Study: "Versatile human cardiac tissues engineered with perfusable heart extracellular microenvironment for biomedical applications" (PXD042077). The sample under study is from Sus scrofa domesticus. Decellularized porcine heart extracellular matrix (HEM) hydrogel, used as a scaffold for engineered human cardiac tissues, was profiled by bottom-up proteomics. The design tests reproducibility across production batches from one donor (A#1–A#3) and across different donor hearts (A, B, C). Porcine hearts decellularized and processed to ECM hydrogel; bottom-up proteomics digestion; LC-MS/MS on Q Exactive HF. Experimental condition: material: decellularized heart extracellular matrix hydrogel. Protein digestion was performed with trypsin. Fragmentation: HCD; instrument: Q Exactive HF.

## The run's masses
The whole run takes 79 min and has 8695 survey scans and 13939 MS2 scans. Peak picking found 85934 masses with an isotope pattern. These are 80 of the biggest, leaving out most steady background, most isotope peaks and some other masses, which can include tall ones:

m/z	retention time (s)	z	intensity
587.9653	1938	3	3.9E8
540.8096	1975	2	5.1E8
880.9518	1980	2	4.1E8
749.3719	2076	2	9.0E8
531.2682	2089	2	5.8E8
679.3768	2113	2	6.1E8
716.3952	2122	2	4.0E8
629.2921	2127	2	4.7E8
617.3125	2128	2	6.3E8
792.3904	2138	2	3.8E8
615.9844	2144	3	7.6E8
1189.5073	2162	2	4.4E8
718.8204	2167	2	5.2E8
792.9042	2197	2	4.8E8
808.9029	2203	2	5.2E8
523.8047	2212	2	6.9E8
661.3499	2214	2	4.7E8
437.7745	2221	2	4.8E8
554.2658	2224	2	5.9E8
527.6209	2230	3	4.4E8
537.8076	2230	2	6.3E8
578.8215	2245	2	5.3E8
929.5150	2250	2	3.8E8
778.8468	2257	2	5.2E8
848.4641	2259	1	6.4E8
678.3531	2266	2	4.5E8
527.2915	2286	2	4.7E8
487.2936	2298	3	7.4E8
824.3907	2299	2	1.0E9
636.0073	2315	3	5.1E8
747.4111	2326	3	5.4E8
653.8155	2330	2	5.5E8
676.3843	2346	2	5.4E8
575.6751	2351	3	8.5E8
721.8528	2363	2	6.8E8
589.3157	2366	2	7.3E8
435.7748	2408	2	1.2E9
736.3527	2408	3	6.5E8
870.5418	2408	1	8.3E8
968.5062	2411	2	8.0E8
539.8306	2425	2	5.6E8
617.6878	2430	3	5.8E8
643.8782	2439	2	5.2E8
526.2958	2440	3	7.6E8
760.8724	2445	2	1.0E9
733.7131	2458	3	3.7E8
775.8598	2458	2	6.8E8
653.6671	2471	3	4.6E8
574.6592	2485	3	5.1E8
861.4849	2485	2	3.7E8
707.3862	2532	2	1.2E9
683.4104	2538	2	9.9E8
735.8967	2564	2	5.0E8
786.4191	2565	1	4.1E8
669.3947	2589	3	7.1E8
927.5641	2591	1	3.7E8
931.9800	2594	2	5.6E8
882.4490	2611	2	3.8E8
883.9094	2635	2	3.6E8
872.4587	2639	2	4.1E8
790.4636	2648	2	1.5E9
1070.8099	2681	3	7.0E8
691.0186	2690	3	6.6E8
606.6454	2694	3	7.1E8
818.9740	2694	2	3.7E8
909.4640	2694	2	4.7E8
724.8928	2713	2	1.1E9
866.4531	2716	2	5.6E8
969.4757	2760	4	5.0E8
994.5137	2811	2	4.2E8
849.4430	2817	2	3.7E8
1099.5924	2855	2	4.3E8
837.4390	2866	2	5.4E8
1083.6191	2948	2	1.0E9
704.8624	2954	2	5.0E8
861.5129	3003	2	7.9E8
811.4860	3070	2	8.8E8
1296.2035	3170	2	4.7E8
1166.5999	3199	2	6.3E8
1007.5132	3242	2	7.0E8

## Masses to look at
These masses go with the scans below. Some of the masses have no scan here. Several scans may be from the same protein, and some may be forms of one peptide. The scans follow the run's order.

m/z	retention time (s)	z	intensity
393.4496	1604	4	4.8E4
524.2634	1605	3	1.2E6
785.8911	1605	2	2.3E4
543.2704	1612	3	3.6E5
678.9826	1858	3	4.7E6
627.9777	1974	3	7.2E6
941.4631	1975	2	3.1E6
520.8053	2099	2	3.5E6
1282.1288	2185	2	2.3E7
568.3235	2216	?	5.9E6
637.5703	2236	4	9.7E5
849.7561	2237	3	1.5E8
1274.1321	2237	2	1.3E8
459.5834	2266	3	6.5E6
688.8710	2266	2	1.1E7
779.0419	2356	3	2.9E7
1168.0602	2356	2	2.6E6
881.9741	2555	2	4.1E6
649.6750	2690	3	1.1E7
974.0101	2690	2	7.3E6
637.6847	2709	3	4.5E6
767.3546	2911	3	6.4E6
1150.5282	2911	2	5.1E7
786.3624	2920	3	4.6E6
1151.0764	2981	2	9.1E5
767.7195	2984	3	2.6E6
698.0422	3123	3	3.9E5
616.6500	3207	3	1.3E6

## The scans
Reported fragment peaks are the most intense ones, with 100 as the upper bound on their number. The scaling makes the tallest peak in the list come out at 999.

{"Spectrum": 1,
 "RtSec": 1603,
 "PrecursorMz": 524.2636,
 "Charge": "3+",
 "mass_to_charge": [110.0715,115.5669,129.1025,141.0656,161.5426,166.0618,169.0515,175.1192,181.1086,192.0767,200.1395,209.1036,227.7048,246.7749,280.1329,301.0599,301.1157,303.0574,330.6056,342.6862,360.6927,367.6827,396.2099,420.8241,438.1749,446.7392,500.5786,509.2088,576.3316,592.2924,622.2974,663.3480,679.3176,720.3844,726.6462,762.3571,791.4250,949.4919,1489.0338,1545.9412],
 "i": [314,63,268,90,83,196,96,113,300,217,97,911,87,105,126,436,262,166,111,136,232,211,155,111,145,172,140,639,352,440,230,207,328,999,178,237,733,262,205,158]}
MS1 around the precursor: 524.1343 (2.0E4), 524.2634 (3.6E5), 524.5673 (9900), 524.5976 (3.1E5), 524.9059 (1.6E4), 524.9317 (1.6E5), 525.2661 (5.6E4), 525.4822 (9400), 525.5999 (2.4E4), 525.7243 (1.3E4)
Peptide candidates: {"AHGQDLGTAGSC(cam)LRK": "near certain, 99%"}
Source protein: Collagen type IV alpha 1 chain (COL4A1, A0A8D1P524)
Annotation: 576.3316 -> y4, 720.3844 -> y6, 360.6927 -> y6 2+, 791.4250 -> y7, 396.2099 -> y7 2+, 446.7392 -> y8 2+, 949.4919 -> y9, 209.1036 -> b2, 509.2088 -> b5, 622.2974 -> b6, 679.3176 -> b7, 129.1025 -> y1-H2O, 200.1395 -> y3-NH3 2+, 762.3571 -> b8-H2O, 181.1086 -> a2, 301.1157 -> internal-GQD, 438.1749 -> internal-HGQD, 110.0715 -> imm(H)

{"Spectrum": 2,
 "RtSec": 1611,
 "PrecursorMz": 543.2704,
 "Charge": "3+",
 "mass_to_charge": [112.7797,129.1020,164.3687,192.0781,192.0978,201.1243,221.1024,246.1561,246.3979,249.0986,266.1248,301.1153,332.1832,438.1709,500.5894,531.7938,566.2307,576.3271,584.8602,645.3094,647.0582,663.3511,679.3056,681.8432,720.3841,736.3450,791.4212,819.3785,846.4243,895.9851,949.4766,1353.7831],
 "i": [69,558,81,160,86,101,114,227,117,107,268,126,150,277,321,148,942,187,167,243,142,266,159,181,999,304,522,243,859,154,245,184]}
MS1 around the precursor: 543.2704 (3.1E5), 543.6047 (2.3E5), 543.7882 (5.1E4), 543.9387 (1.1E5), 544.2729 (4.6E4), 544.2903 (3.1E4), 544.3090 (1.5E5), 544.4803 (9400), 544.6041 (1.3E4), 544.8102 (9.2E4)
Relative to scan 1, the neutral mass is about 57.02 Da heavier. Recurring here: scan 1's y4, y6, y7 and y9. Shifted by that mass: scan 1's b2 to 266.1248, b5 to 566.2307, b6 to 679.3056, b7 to 736.3450.
Peptide candidates: {"(cam)-AHGQDLGTAGSC(cam)LRK": "toss-up, 50%", "AH(cam)GQDLGTAGSC(cam)LRK": "long shot, 20%"}
The doubt is over which residue is modified.
Source protein: Collagen type IV alpha 1 chain (COL4A1, A0A8D1P524), if the peptide is right
Annotation (first sequence): 576.3271 -> y4, 663.3511 -> y5, 332.1832 -> y5 2+, 720.3841 -> y6, 791.4212 -> y7, 949.4766 -> y9, 531.7938 -> y10 2+, 681.8432 -> y13 2+, 266.1248 -> b2, 566.2307 -> b5, 679.3056 -> b6, 736.3450 -> b7, 129.1020 -> y1-H2O, 819.3785 -> b8-H2O, 301.1153 -> internal-GQD, 438.1709 -> internal-HGQD

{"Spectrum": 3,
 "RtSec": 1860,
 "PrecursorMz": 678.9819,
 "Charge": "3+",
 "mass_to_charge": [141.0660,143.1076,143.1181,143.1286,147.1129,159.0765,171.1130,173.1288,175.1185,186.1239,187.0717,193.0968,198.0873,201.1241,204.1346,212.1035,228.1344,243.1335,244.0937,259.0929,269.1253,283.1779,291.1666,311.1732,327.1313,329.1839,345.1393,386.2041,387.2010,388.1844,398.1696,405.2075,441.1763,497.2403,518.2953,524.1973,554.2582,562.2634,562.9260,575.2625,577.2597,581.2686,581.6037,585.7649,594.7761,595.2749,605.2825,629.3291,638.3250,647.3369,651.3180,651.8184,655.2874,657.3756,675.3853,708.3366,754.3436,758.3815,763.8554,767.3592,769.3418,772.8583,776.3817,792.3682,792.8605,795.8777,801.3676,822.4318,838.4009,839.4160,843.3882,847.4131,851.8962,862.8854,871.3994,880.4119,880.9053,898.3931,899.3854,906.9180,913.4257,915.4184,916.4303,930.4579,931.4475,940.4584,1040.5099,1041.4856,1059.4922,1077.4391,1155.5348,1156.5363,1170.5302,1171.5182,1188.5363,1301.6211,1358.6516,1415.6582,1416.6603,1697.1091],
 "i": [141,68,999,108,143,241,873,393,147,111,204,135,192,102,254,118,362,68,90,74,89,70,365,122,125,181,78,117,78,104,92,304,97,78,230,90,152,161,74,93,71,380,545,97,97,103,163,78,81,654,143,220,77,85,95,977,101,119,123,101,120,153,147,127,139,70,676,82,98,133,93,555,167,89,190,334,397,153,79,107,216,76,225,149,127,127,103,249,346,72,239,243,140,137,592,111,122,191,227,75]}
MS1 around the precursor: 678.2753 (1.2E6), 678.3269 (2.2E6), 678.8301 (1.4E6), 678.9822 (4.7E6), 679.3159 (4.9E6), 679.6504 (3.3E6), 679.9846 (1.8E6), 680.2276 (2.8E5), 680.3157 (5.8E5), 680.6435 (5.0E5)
Peptide candidates: not identified

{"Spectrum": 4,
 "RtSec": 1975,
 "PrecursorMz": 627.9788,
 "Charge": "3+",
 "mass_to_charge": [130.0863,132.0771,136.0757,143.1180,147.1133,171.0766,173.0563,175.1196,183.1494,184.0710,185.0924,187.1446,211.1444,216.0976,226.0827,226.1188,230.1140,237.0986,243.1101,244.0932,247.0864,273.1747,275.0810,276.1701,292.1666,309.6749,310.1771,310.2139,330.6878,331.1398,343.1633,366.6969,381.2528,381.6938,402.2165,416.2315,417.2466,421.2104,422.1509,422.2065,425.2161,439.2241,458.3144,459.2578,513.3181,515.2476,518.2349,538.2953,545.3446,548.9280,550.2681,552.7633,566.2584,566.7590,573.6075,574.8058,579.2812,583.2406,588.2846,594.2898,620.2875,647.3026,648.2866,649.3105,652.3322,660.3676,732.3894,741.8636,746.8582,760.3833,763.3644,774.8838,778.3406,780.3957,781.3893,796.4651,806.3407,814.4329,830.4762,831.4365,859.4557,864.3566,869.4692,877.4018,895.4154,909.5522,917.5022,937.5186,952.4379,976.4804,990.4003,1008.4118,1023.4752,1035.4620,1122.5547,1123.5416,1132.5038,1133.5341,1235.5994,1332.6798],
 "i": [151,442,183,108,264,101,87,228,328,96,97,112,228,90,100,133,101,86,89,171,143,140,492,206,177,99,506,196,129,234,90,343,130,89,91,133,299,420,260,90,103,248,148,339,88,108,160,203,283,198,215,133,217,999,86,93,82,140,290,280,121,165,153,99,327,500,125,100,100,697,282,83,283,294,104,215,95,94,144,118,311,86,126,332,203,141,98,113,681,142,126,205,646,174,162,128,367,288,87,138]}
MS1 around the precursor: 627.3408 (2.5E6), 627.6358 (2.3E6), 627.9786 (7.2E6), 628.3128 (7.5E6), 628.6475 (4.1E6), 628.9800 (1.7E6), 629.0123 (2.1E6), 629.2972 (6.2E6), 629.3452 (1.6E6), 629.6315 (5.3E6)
Peptide candidates: {"(cam)-GC(cam)FKPIVAGDQNVEYK": "very likely, 90%"}
Source protein: Four and a half LIM domains protein 1 (FHL1, A0A8D1I0D6)
Annotation: 147.1133 -> y1, 310.1771 -> y2, 439.2241 -> y3, 538.2953 -> y4, 652.3322 -> y5, 780.3957 -> y6, 895.4154 -> y7, 952.4379 -> y8, 1023.4752 -> y9, 1122.5547 -> y10, 1332.6798 -> y12, 275.0810 -> b2, 422.1509 -> b3, 647.3026 -> b5, 760.3833 -> b6, 859.4557 -> b7, 130.0863 -> y1-NH3, 292.1666 -> y2-H2O, 421.2104 -> y3-H2O, 763.3644 -> y6-NH3, 381.6938 -> y6-H2O 2+, 877.4018 -> y7-H2O, 552.7633 -> y10-H2O 2+, 247.0864 -> a2, 732.3894 -> a6, 244.0932 -> internal-AGD, 310.2139 -> internal-PIV, 343.1633 -> internal-NVE, 381.2528 -> internal-PIVA, 136.0757 -> imm(Y)

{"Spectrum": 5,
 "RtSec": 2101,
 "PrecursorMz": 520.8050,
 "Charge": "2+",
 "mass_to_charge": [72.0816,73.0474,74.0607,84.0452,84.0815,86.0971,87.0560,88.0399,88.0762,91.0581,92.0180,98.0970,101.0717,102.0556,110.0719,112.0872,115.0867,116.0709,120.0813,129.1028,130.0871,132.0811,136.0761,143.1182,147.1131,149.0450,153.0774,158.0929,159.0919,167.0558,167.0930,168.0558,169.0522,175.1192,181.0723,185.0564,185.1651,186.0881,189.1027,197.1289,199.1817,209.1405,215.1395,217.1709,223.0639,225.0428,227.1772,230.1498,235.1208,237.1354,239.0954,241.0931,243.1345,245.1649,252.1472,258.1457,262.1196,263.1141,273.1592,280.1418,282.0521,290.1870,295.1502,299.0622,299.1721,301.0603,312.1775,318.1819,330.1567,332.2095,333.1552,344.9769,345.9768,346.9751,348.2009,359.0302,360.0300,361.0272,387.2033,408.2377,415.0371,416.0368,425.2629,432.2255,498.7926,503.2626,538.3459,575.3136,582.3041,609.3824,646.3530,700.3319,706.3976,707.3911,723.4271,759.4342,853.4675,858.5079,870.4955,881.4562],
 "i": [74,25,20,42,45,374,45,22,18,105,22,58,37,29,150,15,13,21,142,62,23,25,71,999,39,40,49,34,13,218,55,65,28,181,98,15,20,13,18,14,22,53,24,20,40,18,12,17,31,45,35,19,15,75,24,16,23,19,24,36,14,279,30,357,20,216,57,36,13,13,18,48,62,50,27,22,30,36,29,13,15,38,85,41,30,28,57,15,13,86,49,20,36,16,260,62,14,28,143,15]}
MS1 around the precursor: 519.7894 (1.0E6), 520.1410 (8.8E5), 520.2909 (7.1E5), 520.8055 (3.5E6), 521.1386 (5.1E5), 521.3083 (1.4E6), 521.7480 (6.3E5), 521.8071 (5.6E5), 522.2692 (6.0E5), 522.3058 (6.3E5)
Peptide candidates: {"(cam)-LFNAIIHR": "very likely, 90%"}
Source protein: Plectin (A0A480MMV1)
Annotation: 175.1192 -> y1, 312.1775 -> y2, 425.2629 -> y3, 538.3459 -> y4, 609.3824 -> y5, 723.4271 -> y6, 870.4955 -> y7, 318.1819 -> b2, 432.2255 -> b3, 503.2626 -> b4, 158.0929 -> y1-NH3, 295.1502 -> y2-NH3, 408.2377 -> y3-NH3, 706.3976 -> y6-NH3, 853.4675 -> y7-NH3, 143.1182 -> a1, 290.1870 -> a2, 186.0881 -> internal-NA, 199.1817 -> internal-II-CO, 227.1772 -> internal-II, 262.1196 -> internal-FN, 299.1721 -> internal-NAI, 333.1552 -> internal-FNA, 86.0971 -> imm(L/I), 87.0560 -> imm(N), 110.0719 -> imm(H), 112.0872 -> imm(R-NH3), 120.0813 -> imm(F)

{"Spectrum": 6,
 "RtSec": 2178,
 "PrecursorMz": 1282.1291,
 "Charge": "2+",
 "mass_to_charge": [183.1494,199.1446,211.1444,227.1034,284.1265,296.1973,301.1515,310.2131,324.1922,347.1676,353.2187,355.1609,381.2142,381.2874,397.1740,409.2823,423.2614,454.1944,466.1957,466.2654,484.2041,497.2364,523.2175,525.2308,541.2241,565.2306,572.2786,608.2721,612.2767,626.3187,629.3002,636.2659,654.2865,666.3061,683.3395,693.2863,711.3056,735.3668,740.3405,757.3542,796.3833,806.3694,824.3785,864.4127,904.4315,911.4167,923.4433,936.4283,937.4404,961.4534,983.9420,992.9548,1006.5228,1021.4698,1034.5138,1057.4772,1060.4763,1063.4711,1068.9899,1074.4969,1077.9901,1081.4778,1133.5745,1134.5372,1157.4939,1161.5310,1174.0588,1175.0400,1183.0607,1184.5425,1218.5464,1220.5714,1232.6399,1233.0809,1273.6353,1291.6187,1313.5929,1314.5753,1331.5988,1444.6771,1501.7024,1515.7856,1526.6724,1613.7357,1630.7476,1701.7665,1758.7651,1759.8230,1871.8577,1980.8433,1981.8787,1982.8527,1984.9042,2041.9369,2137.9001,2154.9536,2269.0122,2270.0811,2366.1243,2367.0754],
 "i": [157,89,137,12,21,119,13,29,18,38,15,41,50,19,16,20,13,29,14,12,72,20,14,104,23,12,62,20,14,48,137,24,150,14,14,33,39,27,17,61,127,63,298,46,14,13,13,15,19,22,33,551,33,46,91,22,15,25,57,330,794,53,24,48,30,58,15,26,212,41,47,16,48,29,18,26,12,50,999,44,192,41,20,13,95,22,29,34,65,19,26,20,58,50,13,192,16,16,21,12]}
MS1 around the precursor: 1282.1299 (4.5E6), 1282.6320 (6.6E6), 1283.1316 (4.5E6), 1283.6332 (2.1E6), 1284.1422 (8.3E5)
Peptide candidates: {"VVPLP(ox)GP(ox)P(ox)GAEGLP(ox)GSP(ox)GFQGPQGDR": "likely, 75%"}
Source protein: Collagen type IV alpha 1 chain (COL4A1, A0A8D1P524), if the peptide is right
Annotation: 347.1676 -> y3, 572.2786 -> y5, 629.3002 -> y6, 757.3542 -> y7, 904.4315 -> y8, 961.4534 -> y9, 1074.4969 -> y10, 1161.5310 -> y11, 1218.5464 -> y12, 1331.5988 -> y13, 666.3061 -> y13 2+, 1444.6771 -> y14, 1501.7024 -> y15, 1630.7476 -> y16, 1701.7665 -> y17, 1871.8577 -> y19, 936.4283 -> y19 2+, 1984.9042 -> y20, 992.9548 -> y20 2+, 2041.9369 -> y21, 1021.4698 -> y21 2+, 2154.9536 -> y22, 1077.9901 -> y22 2+, 1134.5372 -> y23 2+, 1183.0607 -> y24 2+, 199.1446 -> b2, 296.1973 -> b3, 409.2823 -> b4, 1232.6399 -> b13, 612.2767 -> y6-NH3, 740.3405 -> y7-NH3, 1057.4772 -> y10-NH3, 1313.5929 -> y13-H2O, 1314.5753 -> y13-NH3, 1613.7357 -> y16-NH3, 983.9420 -> y20-H2O 2+, 1068.9899 -> y22-H2O 2+, 1174.0588 -> y24-H2O 2+, 381.2874 -> a4, 183.1494 -> internal-PL-CO, 211.1444 -> internal-PL, 227.1034 -> internal-P(ox)P(ox), 284.1265 -> internal-P(ox)GP(ox), 310.2131 -> internal-VPL, 324.1922 -> internal-PLP(ox), 355.1609 -> internal-P(ox)P(ox)GA, 381.2142 -> internal-PLP(ox)G, 397.1740 -> internal-P(ox)GP(ox)P(ox), 423.2614 -> internal-VPLP(ox), 454.1944 -> internal-P(ox)GP(ox)P(ox)G, 484.2041 -> internal-P(ox)P(ox)GAE, 525.2308 -> internal-P(ox)GP(ox)P(ox)GA, 541.2241 -> internal-P(ox)P(ox)GAEG

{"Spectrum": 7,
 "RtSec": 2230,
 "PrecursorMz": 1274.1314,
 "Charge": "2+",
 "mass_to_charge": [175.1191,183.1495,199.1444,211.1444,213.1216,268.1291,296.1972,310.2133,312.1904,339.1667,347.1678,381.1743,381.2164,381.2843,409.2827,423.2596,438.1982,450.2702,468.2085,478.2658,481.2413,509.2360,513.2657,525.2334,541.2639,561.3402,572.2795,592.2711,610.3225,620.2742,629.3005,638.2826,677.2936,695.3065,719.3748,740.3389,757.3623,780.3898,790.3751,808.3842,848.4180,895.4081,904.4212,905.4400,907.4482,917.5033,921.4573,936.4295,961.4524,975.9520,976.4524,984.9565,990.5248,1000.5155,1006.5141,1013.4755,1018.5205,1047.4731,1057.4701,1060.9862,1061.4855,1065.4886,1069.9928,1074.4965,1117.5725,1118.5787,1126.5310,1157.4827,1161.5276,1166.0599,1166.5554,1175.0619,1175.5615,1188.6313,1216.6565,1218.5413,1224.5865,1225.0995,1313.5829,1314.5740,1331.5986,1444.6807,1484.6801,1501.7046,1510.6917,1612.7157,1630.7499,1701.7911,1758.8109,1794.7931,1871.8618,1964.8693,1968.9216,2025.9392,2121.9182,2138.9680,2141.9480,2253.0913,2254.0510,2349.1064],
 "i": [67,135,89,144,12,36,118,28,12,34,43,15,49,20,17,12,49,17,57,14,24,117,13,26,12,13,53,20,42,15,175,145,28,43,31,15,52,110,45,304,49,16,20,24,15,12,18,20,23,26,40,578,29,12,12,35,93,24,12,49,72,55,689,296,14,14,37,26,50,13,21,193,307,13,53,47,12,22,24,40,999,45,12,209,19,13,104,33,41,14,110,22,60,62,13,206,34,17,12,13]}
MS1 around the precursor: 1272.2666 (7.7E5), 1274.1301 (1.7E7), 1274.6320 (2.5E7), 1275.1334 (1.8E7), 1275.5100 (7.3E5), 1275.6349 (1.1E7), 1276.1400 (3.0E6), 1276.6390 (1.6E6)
Peptide candidates: {"VVPLP(ox)GPP(ox)GAEGLP(ox)GSP(ox)GFQGPQGDR": "very likely, 90%"}
Source protein: Collagen type IV alpha 1 chain (COL4A1, A0A8D1P524)
Annotation: 175.1191 -> y1, 347.1678 -> y3, 572.2795 -> y5, 629.3005 -> y6, 757.3623 -> y7, 904.4212 -> y8, 961.4524 -> y9, 1074.4965 -> y10, 1161.5276 -> y11, 1218.5413 -> y12, 1331.5986 -> y13, 1444.6807 -> y14, 1501.7046 -> y15, 1630.7499 -> y16, 1701.7911 -> y17, 1758.8109 -> y18, 1871.8618 -> y19, 936.4295 -> y19 2+, 1968.9216 -> y20, 984.9565 -> y20 2+, 2025.9392 -> y21, 1013.4755 -> y21 2+, 2138.9680 -> y22, 1069.9928 -> y22 2+, 1126.5310 -> y23 2+, 2349.1064 -> y24, 1175.0619 -> y24 2+, 1224.5865 -> y25 2+, 199.1444 -> b2, 296.1972 -> b3, 409.2827 -> b4, 917.5033 -> b10, 1216.6565 -> b13, 740.3389 -> y7-NH3, 1057.4701 -> y10-NH3, 1313.5829 -> y13-H2O, 1314.5740 -> y13-NH3, 1484.6801 -> y15-NH3, 975.9520 -> y20-H2O 2+, 976.4524 -> y20-NH3 2+, 1060.9862 -> y22-H2O 2+, 1061.4855 -> y22-NH3 2+, 1166.0599 -> y24-H2O 2+, 1166.5554 -> y24-NH3 2+, 561.3402 -> b6-H2O, 381.2843 -> a4, 183.1495 -> internal-PL-CO, 211.1444 -> internal-PL, 268.1291 -> internal-P(ox)GP, 310.2133 -> internal-VPL, 339.1667 -> internal-PP(ox)GA, 381.1743 -> internal-P(ox)GPP(ox), 381.2164 -> internal-PLP(ox)G, 423.2596 -> internal-VPLP(ox), 438.1982 -> internal-P(ox)GPP(ox)G, 468.2085 -> internal-PP(ox)GAE, 478.2658 -> internal-PLP(ox)GP, 509.2360 -> internal-P(ox)GPP(ox)GA, 525.2334 -> internal-PP(ox)GAEG, 541.2639 -> internal-P(ox)GAEGL, 1175.5615 -> y24 2+ M+1

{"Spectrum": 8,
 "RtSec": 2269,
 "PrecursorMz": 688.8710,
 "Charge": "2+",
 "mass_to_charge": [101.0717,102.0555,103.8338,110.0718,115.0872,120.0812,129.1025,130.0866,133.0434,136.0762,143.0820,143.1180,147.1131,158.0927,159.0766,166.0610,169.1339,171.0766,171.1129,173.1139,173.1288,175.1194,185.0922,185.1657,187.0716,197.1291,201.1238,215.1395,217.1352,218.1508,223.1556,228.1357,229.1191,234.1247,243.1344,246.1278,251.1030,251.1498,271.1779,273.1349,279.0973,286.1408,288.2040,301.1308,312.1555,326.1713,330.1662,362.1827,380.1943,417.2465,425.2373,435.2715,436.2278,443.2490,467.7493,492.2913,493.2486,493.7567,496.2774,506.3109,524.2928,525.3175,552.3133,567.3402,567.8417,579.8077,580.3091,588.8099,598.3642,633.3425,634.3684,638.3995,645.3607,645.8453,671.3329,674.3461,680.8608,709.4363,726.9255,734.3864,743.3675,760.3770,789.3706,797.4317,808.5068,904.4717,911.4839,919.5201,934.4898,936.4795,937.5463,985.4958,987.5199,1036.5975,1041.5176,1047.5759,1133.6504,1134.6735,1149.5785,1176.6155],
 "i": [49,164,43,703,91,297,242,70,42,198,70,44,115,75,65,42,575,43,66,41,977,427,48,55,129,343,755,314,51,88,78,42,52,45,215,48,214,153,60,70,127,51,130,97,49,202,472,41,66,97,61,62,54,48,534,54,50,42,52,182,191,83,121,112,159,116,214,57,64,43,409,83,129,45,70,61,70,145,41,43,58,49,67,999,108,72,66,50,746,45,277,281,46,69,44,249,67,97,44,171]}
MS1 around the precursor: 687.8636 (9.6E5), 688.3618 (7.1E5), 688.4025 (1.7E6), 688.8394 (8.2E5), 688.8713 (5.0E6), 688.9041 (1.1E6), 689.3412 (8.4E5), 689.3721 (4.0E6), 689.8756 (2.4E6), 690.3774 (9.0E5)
Peptide candidates: {"SLELHYQAFLR": "near certain, 99%"}
Source protein: Plectin (A0A480MMV1)
Annotation: 175.1194 -> y1, 288.2040 -> y2, 435.2715 -> y3, 506.3109 -> y4, 634.3684 -> y5, 797.4317 -> y6, 934.4898 -> y7, 467.7493 -> y7 2+, 1047.5759 -> y8, 524.2928 -> y8 2+, 1176.6155 -> y9, 588.8099 -> y9 2+, 645.3607 -> y10 2+, 201.1238 -> b2, 330.1662 -> b3, 443.2490 -> b4, 580.3091 -> b5, 743.3675 -> b6, 158.0927 -> y1-NH3, 271.1779 -> y2-NH3, 579.8077 -> y9-H2O 2+, 312.1555 -> b3-H2O, 425.2373 -> b4-H2O, 173.1288 -> a2, 552.3133 -> a5, 223.1556 -> internal-LH-CO, 251.1498 -> internal-LH, 273.1349 -> internal-HY-CO, 301.1308 -> internal-HY, 362.1827 -> internal-ELH-H2O, 380.1943 -> internal-ELH, 101.0717 -> imm(Q), 102.0555 -> imm(E), 110.0718 -> imm(H), 120.0812 -> imm(F), 136.0762 -> imm(Y)
Another precursor seems to contribute: IEPVEVALGHLAK, 2+, precursor 688.40. Ions: 147.1131 -> y1, 218.1508 -> y2, 243.1344 -> b2, 525.3175 -> y5, 638.3995 -> y6, 709.4363 -> y7, 808.5068 -> y8, 937.5463 -> y9

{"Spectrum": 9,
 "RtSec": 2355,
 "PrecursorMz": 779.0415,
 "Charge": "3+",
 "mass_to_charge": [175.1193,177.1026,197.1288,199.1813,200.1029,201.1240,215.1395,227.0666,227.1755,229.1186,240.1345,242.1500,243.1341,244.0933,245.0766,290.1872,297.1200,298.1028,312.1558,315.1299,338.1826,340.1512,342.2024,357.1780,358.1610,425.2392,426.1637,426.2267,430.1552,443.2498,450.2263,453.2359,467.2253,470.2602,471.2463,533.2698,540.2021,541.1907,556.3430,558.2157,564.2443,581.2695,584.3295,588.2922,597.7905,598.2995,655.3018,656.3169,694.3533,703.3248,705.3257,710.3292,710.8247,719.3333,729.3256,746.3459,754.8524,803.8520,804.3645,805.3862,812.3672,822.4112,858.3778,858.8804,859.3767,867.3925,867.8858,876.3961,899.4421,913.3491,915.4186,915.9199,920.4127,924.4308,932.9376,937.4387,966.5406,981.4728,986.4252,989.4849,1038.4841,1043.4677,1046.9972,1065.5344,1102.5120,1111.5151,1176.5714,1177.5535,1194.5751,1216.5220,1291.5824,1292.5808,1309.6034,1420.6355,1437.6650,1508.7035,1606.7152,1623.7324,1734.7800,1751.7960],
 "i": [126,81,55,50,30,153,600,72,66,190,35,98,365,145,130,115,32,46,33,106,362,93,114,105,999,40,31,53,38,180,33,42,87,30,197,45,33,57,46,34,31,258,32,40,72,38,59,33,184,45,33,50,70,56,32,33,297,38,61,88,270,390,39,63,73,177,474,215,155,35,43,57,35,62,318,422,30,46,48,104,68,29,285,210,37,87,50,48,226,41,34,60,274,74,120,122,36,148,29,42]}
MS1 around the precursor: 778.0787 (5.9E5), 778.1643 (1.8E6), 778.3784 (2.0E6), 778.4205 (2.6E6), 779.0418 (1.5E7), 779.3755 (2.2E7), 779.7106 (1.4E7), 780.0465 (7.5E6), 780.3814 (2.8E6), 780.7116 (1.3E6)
Peptide candidates: {"LEDLLQDAQDEKDQLNEYR": "near certain, 99%"}
Source protein: Plectin (A0A480MMV1)
Annotation: 175.1193 -> y1, 338.1826 -> y2, 467.2253 -> y3, 581.2695 -> y4, 694.3533 -> y5, 822.4112 -> y6, 937.4387 -> y7, 1065.5344 -> y8, 533.2698 -> y8 2+, 1194.5751 -> y9, 597.7905 -> y9 2+, 1309.6034 -> y10, 655.3018 -> y10 2+, 1437.6650 -> y11, 719.3333 -> y11 2+, 1508.7035 -> y12, 754.8524 -> y12 2+, 1623.7324 -> y13, 812.3672 -> y13 2+, 1751.7960 -> y14, 876.3961 -> y14 2+, 932.9376 -> y15 2+, 989.4849 -> y16 2+, 1046.9972 -> y17 2+, 1111.5151 -> y18 2+, 243.1341 -> b2, 358.1610 -> b3, 471.2463 -> b4, 584.3295 -> b5, 564.2443 -> y4-NH3, 805.3862 -> y6-NH3, 920.4127 -> y7-NH3, 1176.5714 -> y9-H2O, 1177.5535 -> y9-NH3, 1291.5824 -> y10-H2O, 1292.5808 -> y10-NH3, 1420.6355 -> y11-NH3, 710.3292 -> y11-H2O 2+, 710.8247 -> y11-NH3 2+, 746.3459 -> y12-NH3 2+, 803.8520 -> y13-NH3 2+, 867.3925 -> y14-H2O 2+, 867.8858 -> y14-NH3 2+, 924.4308 -> y15-NH3 2+, 1038.4841 -> y17-NH3 2+, 1102.5120 -> y18-H2O 2+, 340.1512 -> b3-H2O, 453.2359 -> b4-H2O, 215.1395 -> a2, 443.2498 -> a4, 199.1813 -> internal-LL-CO, 200.1029 -> internal-AQ, 201.1240 -> internal-DL-CO, 227.0666 -> internal-ED-H2O, 227.1755 -> internal-LL, 229.1186 -> internal-DL, 242.1500 -> internal-LQ, 244.0933 -> internal-QD, 245.0766 -> internal-ED, 315.1299 -> internal-QDA, 342.2024 -> internal-DLL, 357.1780 -> internal-LQD, 430.1552 -> internal-DAQD, 470.2602 -> internal-DLLQ

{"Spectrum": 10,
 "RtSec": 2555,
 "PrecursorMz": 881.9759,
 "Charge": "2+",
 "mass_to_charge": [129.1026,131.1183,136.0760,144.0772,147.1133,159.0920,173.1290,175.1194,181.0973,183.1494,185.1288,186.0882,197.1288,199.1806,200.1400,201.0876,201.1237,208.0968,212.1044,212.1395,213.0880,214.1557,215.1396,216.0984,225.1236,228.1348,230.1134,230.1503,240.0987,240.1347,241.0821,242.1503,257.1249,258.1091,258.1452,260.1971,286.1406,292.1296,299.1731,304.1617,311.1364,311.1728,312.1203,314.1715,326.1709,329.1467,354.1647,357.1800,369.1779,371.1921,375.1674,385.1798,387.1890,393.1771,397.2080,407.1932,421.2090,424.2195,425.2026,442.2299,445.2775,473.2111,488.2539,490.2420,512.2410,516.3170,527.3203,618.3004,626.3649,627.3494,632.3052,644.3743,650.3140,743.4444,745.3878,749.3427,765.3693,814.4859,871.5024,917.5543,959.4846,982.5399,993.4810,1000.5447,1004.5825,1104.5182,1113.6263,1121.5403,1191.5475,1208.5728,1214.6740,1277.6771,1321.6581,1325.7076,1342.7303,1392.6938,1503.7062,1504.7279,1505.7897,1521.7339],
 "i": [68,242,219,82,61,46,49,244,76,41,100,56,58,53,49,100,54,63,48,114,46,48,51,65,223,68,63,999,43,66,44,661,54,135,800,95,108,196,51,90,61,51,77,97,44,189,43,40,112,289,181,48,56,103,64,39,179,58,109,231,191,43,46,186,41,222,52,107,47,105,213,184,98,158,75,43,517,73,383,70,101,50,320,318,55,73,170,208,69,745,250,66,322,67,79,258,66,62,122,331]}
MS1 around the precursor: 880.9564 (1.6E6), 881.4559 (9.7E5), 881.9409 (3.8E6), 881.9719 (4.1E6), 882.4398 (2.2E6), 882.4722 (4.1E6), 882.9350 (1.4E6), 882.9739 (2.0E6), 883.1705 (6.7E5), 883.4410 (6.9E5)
Peptide candidates: {"(cam)-SIYQTLEGAVQAGQLK": "likely, 65%"}
Source protein: Plectin (A0A480MMV1), if the peptide is right
Annotation: 147.1133 -> y1, 260.1971 -> y2, 445.2775 -> y4, 516.3170 -> y5, 644.3743 -> y6, 743.4444 -> y7, 814.4859 -> y8, 871.5024 -> y9, 1000.5447 -> y10, 1113.6263 -> y11, 1214.6740 -> y12, 1342.7303 -> y13, 1505.7897 -> y14, 258.1452 -> b2, 421.2090 -> b3, 650.3140 -> b5, 129.1026 -> y1-H2O, 627.3494 -> y6-NH3, 982.5399 -> y10-H2O, 1325.7076 -> y13-NH3, 240.1347 -> b2-H2O, 632.3052 -> b5-H2O, 745.3878 -> b6-H2O, 230.1503 -> a2, 228.1348 -> internal-GAV, 240.0987 -> internal-EGA-H2O, 257.1249 -> internal-QAG, 258.1091 -> internal-EGA, 299.1731 -> internal-AVQ, 357.1800 -> internal-EGAV, 371.1921 -> internal-LEGA, 375.1674 -> internal-YQT-H2O, 393.1771 -> internal-YQT, 136.0760 -> imm(Y)

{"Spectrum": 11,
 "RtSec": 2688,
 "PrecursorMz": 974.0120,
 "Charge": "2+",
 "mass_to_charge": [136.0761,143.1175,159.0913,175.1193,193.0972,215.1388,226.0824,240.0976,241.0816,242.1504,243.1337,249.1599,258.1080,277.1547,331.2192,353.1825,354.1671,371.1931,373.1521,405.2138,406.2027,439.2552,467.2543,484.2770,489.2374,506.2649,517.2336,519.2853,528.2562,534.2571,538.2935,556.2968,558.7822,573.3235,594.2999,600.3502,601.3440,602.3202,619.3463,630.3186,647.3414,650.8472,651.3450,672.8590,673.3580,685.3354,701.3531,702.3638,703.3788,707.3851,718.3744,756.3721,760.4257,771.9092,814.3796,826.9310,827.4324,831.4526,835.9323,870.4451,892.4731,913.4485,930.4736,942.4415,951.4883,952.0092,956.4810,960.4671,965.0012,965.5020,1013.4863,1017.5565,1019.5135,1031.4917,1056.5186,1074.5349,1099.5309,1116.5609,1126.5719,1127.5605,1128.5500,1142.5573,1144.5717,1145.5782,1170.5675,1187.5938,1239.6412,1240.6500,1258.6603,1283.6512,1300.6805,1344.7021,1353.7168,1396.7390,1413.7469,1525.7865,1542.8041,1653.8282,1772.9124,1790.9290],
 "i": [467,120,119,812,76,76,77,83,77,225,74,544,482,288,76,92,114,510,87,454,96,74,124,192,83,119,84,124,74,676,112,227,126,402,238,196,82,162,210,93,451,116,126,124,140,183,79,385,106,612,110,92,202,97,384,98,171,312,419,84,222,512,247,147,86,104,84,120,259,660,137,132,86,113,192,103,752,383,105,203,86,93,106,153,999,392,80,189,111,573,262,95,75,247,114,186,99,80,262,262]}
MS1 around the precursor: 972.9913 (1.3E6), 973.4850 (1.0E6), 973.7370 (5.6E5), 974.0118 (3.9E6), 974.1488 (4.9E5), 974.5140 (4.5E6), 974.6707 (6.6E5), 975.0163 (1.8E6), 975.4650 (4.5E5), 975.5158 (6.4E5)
Peptide candidates: {"YLQELLAWVEENQRR": "near certain, 99%"}
Source protein: Plectin (A0A480MMV1)
Annotation: 175.1193 -> y1, 331.2192 -> y2, 573.3235 -> y4, 702.3638 -> y5, 930.4736 -> y7, 1116.5609 -> y8, 558.7822 -> y8 2+, 1187.5938 -> y9, 594.2999 -> y9 2+, 1300.6805 -> y10, 650.8472 -> y10 2+, 1413.7469 -> y11, 707.3851 -> y11 2+, 1542.8041 -> y12, 771.9092 -> y12 2+, 835.9323 -> y13 2+, 892.4731 -> y14 2+, 277.1547 -> b2, 405.2138 -> b3, 534.2571 -> b4, 647.3414 -> b5, 760.4257 -> b6, 831.4526 -> b7, 1772.9124 -> b14, 556.2968 -> y4-NH3, 685.3354 -> y5-NH3, 814.3796 -> y6-NH3, 913.4485 -> y7-NH3, 1099.5309 -> y8-NH3, 1170.5675 -> y9-NH3, 1283.6512 -> y10-NH3, 1396.7390 -> y11-NH3, 1525.7865 -> y12-NH3, 1653.8282 -> y13-NH3, 826.9310 -> y13-H2O 2+, 827.4324 -> y13-NH3 2+, 517.2336 -> b4-NH3, 630.3186 -> b5-NH3, 249.1599 -> a2, 506.2649 -> a4, 619.3463 -> a5, 965.0012 -> parent-H2O 2+, 965.5020 -> parent-NH3 2+, 215.1388 -> internal-EL-CO, 240.0976 -> internal-QE-H2O, 242.1504 -> internal-LQ, 243.1337 -> internal-EL, 258.1080 -> internal-QE, 353.1825 -> internal-LQE-H2O, 371.1931 -> internal-LQE, 484.2770 -> internal-LQEL, 528.2562 -> internal-ENQR, 136.0761 -> imm(Y), 159.0913 -> imm(W), 651.3450 -> y10 2+ M+1

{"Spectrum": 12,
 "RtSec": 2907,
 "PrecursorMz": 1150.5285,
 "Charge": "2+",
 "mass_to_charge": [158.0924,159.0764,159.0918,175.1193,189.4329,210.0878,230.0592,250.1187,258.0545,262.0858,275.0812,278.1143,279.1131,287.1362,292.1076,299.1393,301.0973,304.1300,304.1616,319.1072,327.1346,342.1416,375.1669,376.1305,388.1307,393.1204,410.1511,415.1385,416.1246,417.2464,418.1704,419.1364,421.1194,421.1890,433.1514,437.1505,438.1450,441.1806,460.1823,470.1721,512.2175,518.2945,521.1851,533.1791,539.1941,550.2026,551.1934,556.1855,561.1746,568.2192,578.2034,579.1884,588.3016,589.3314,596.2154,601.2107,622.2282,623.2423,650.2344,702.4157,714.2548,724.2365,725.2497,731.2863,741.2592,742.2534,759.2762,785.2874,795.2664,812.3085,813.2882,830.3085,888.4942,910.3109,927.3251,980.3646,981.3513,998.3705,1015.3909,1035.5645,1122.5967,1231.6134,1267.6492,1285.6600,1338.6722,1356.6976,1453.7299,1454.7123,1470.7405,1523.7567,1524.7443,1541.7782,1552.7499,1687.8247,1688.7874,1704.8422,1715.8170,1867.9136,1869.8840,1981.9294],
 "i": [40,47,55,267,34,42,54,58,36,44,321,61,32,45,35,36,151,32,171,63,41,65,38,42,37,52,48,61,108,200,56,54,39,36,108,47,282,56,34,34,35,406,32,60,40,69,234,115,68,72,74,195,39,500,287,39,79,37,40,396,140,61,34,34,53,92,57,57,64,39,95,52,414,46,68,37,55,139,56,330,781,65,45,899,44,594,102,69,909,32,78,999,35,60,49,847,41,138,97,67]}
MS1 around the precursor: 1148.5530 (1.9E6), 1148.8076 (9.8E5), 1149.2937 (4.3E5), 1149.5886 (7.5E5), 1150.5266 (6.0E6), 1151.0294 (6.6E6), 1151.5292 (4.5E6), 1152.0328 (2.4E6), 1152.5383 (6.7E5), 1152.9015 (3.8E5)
Peptide candidates: {"GTC(cam)NYYANAYSFWLATIER": "near certain, 99%"}
Source protein: Collagen type IV alpha 1 chain (COL4A1, A0A8D1P524)
Annotation: 175.1193 -> y1, 304.1616 -> y2, 417.2464 -> y3, 518.2945 -> y4, 589.3314 -> y5, 702.4157 -> y6, 888.4942 -> y7, 1035.5645 -> y8, 1122.5967 -> y9, 1285.6600 -> y10, 1356.6976 -> y11, 1470.7405 -> y12, 1541.7782 -> y13, 1704.8422 -> y14, 1867.9136 -> y15, 159.0764 -> b2, 319.1072 -> b3, 433.1514 -> b4, 596.2154 -> b5, 759.2762 -> b6, 830.3085 -> b7, 1015.3909 -> b9, 158.0924 -> y1-NH3, 287.1362 -> y2-NH3, 1267.6492 -> y10-H2O, 1523.7567 -> y13-H2O, 1524.7443 -> y13-NH3, 1687.8247 -> y14-NH3, 301.0973 -> b3-H2O, 415.1385 -> b4-H2O, 416.1246 -> b4-NH3, 578.2034 -> b5-H2O, 579.1884 -> b5-NH3, 742.2534 -> b6-NH3, 812.3085 -> b7-H2O, 813.2882 -> b7-NH3, 927.3251 -> b8-NH3, 998.3705 -> b9-NH3, 568.2192 -> a5, 731.2863 -> a6, 250.1187 -> internal-NY-CO, 262.0858 -> internal-TC(cam), 275.0812 -> internal-C(cam)N, 278.1143 -> internal-NY, 299.1393 -> internal-YY-CO, 327.1346 -> internal-YY, 376.1305 -> internal-TC(cam)N, 421.1890 -> internal-SFW, 438.1450 -> internal-C(cam)NY, 441.1806 -> internal-NYY, 512.2175 -> internal-NYYA, 539.1941 -> internal-TC(cam)NY, 601.2107 -> internal-C(cam)NYY, 159.0918 -> imm(W)

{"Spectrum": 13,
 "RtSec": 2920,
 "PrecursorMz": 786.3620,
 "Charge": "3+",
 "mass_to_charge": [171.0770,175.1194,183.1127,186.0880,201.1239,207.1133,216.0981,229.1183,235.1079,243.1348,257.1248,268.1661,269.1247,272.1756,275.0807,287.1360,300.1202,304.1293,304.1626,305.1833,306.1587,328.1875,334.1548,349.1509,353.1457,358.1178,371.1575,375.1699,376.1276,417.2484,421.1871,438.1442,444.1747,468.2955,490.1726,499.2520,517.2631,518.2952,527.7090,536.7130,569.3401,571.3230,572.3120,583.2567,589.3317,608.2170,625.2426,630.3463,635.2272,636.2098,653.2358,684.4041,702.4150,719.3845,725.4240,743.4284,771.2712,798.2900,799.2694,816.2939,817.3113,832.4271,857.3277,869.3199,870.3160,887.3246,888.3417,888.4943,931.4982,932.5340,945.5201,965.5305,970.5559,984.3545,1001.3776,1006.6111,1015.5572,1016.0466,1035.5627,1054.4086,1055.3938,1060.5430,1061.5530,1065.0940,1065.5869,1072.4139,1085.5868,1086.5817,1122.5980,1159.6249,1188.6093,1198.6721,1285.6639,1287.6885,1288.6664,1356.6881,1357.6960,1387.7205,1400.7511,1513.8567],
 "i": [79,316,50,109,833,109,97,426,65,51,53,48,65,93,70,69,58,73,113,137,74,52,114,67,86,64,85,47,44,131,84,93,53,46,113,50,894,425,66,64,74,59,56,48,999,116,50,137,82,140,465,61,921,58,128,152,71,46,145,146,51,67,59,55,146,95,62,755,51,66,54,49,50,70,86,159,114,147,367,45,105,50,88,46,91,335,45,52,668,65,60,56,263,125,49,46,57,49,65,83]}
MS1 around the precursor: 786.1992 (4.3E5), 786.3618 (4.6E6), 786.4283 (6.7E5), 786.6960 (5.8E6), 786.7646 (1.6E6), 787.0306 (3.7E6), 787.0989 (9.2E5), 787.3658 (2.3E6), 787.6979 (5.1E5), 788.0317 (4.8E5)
Peptide candidates: no peptide assigned

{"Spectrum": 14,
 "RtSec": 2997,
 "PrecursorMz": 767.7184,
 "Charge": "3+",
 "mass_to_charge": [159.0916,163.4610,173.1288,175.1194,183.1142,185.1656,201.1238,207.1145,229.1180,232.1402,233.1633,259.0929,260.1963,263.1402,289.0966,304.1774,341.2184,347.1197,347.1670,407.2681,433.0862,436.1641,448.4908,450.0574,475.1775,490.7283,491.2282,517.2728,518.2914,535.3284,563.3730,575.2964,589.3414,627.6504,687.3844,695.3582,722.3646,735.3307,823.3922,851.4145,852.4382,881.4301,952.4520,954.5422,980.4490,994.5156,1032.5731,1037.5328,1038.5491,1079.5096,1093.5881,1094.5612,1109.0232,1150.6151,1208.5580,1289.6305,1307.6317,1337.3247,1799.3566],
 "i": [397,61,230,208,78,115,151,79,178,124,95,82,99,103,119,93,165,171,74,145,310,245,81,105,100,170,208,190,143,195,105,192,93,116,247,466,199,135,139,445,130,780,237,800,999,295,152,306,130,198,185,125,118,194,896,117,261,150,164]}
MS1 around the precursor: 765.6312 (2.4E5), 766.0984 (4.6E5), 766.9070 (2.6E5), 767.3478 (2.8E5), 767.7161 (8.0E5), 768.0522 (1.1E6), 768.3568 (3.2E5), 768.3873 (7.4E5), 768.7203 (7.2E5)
Peptide candidates: {"RFPSSFEEVEVLWC(cam)QFLK": "near certain, 99%"}
Source protein: Plectin (A0A480MMV1)
Annotation: 260.1963 -> y2, 407.2681 -> y3, 535.3284 -> y4, 695.3582 -> y5, 881.4301 -> y6, 994.5156 -> y7, 1093.5881 -> y8, 304.1774 -> b2, 575.2964 -> b5, 722.3646 -> b6, 851.4145 -> b7, 980.4490 -> b8, 490.7283 -> b8 2+, 1079.5096 -> b9, 1208.5580 -> b10, 1307.6317 -> b11, 518.2914 -> y4-NH3, 1289.6305 -> b11-H2O, 952.4520 -> a8, 201.1238 -> internal-EV-CO, 229.1180 -> internal-EV, 259.0929 -> internal-EE, 289.0966 -> internal-C(cam)Q, 347.1197 -> internal-WC(cam), 436.1641 -> internal-C(cam)QF, 475.1775 -> internal-WC(cam)Q, 159.0916 -> imm(W), 491.2282 -> b8 2+ M+1

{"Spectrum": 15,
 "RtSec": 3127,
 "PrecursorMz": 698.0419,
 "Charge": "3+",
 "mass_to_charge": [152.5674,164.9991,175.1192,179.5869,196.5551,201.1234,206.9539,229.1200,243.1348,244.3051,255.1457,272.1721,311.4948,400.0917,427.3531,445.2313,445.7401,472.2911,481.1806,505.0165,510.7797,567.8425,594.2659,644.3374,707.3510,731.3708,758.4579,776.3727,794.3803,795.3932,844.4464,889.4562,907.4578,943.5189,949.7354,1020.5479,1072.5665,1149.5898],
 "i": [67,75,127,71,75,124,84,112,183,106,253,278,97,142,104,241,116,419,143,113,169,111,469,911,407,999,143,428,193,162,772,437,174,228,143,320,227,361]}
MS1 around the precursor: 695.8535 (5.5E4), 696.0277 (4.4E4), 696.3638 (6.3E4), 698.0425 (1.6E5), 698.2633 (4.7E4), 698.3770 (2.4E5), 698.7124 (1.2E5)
Peptide candidates: {"(cam)-DGHNLISLLEVLSGDSLPR": "toss-up, 50%", "DGH(cam)NLISLLEVLSGDSLPR": "long shot, 20%"}
The doubt is over which residue is modified.
Source protein: Plectin (A0A480MMV1), if the peptide is right
Annotation (first sequence): 175.1192 -> y1, 272.1721 -> y2, 472.2911 -> y4, 644.3374 -> y6, 731.3708 -> y7, 844.4464 -> y8, 943.5189 -> y9, 1072.5665 -> y10, 481.1806 -> b4, 594.2659 -> b5, 707.3510 -> b6, 794.3803 -> b7, 907.4578 -> b8, 1020.5479 -> b9, 510.7797 -> b9 2+, 1149.5898 -> b10, 255.1457 -> y2-NH3, 776.3727 -> b7-H2O, 889.4562 -> b8-H2O, 445.2313 -> b8-H2O 2+, 201.1234 -> internal-IS, 229.1200 -> internal-EV, 243.1348 -> internal-LE

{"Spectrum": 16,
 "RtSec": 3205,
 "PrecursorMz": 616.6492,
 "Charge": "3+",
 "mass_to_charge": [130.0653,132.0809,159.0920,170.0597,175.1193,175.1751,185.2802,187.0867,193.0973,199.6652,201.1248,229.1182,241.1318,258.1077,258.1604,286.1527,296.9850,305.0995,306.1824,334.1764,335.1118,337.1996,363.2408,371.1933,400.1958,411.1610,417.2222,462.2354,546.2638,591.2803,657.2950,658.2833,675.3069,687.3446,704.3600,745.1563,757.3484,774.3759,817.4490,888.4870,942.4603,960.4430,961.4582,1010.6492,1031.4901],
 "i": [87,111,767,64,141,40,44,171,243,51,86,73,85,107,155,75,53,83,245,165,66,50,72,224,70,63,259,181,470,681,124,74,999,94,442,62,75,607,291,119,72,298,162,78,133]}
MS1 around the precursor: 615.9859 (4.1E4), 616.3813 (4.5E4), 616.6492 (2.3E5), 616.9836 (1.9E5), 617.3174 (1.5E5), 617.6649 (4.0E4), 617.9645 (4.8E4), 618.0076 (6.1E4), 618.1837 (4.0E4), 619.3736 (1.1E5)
Peptide candidates: {"(cam)-YLQELLAWVEENQR": "likely, 75%"}
Source protein: Plectin (A0A480MMV1), if the peptide is right
Annotation: 175.1193 -> y1, 417.2222 -> y3, 546.2638 -> y4, 675.3069 -> y5, 774.3759 -> y6, 960.4430 -> y7, 1031.4901 -> y8, 334.1764 -> b2, 462.2354 -> b3, 591.2803 -> b4, 704.3600 -> b5, 817.4490 -> b6, 888.4870 -> b7, 286.1527 -> y2-NH3, 400.1958 -> y3-NH3, 657.2950 -> y5-H2O, 658.2833 -> y5-NH3, 757.3484 -> y6-NH3, 687.3446 -> b5-NH3, 193.0973 -> a1, 306.1824 -> a2, 201.1248 -> internal-VE-CO, 229.1182 -> internal-VE, 258.1077 -> internal-QE, 371.1933 -> internal-LQE, 159.0920 -> imm(W)

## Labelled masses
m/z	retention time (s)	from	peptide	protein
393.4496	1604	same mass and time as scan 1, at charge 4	AHGQDLGTAGSC(cam)LRK	COL4A1
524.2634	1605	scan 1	AHGQDLGTAGSC(cam)LRK	COL4A1
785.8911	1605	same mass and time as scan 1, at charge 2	AHGQDLGTAGSC(cam)LRK	COL4A1
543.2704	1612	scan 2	(cam)-AHGQDLGTAGSC(cam)LRK (uncertain)	COL4A1, if the peptide is right
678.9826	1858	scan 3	not assigned	-
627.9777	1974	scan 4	(cam)-GC(cam)FKPIVAGDQNVEYK	FHL1
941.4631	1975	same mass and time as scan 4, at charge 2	(cam)-GC(cam)FKPIVAGDQNVEYK	FHL1
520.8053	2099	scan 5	(cam)-LFNAIIHR	Plectin (A0A480MMV1)
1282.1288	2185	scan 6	VVPLP(ox)GP(ox)P(ox)GAEGLP(ox)GSP(ox)GFQGPQGDR (uncertain)	COL4A1, if the peptide is right
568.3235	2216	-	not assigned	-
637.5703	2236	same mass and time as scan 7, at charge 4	VVPLP(ox)GPP(ox)GAEGLP(ox)GSP(ox)GFQGPQGDR	COL4A1
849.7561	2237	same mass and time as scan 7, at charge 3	VVPLP(ox)GPP(ox)GAEGLP(ox)GSP(ox)GFQGPQGDR	COL4A1
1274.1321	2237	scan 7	VVPLP(ox)GPP(ox)GAEGLP(ox)GSP(ox)GFQGPQGDR	COL4A1
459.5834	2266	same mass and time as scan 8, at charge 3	SLELHYQAFLR	Plectin (A0A480MMV1)
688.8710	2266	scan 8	SLELHYQAFLR	Plectin (A0A480MMV1)
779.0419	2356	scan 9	LEDLLQDAQDEKDQLNEYR	Plectin (A0A480MMV1)
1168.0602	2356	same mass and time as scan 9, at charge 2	LEDLLQDAQDEKDQLNEYR	Plectin (A0A480MMV1)
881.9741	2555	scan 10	(cam)-SIYQTLEGAVQAGQLK (uncertain)	Plectin (A0A480MMV1), if the peptide is right
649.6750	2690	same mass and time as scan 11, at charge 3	YLQELLAWVEENQRR	Plectin (A0A480MMV1)
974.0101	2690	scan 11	YLQELLAWVEENQRR	Plectin (A0A480MMV1)
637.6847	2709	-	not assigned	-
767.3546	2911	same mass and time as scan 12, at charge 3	GTC(cam)NYYANAYSFWLATIER	COL4A1
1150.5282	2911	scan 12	GTC(cam)NYYANAYSFWLATIER	COL4A1
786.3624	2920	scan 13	not assigned	-
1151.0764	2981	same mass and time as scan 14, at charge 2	RFPSSFEEVEVLWC(cam)QFLK	Plectin (A0A480MMV1)
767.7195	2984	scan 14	RFPSSFEEVEVLWC(cam)QFLK	Plectin (A0A480MMV1)
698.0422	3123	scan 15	(cam)-DGHNLISLLEVLSGDSLPR (only a guess)	Plectin (A0A480MMV1), if the peptide is right
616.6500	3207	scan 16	(cam)-YLQELLAWVEENQR (uncertain)	Plectin (A0A480MMV1), if the peptide is right

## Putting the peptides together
- Scans 1, 7 and 12: 3 peptides of Collagen type IV alpha 1 chain (COL4A1, A0A8D1P524). These scans cover residues 641-666, 1482-1496 and 1620-1638 of its 1669 residues. Scans 2 and 6 may belong here too.
- Scans 5, 8, 9, 11 and 14: 5 peptides of Plectin (A0A480MMV1). These scans cover residues 219-226, 333-350, 535-549, 771-789 and 939-949 of its 4558 residues. Scans 10, 15 and 16 may belong here too.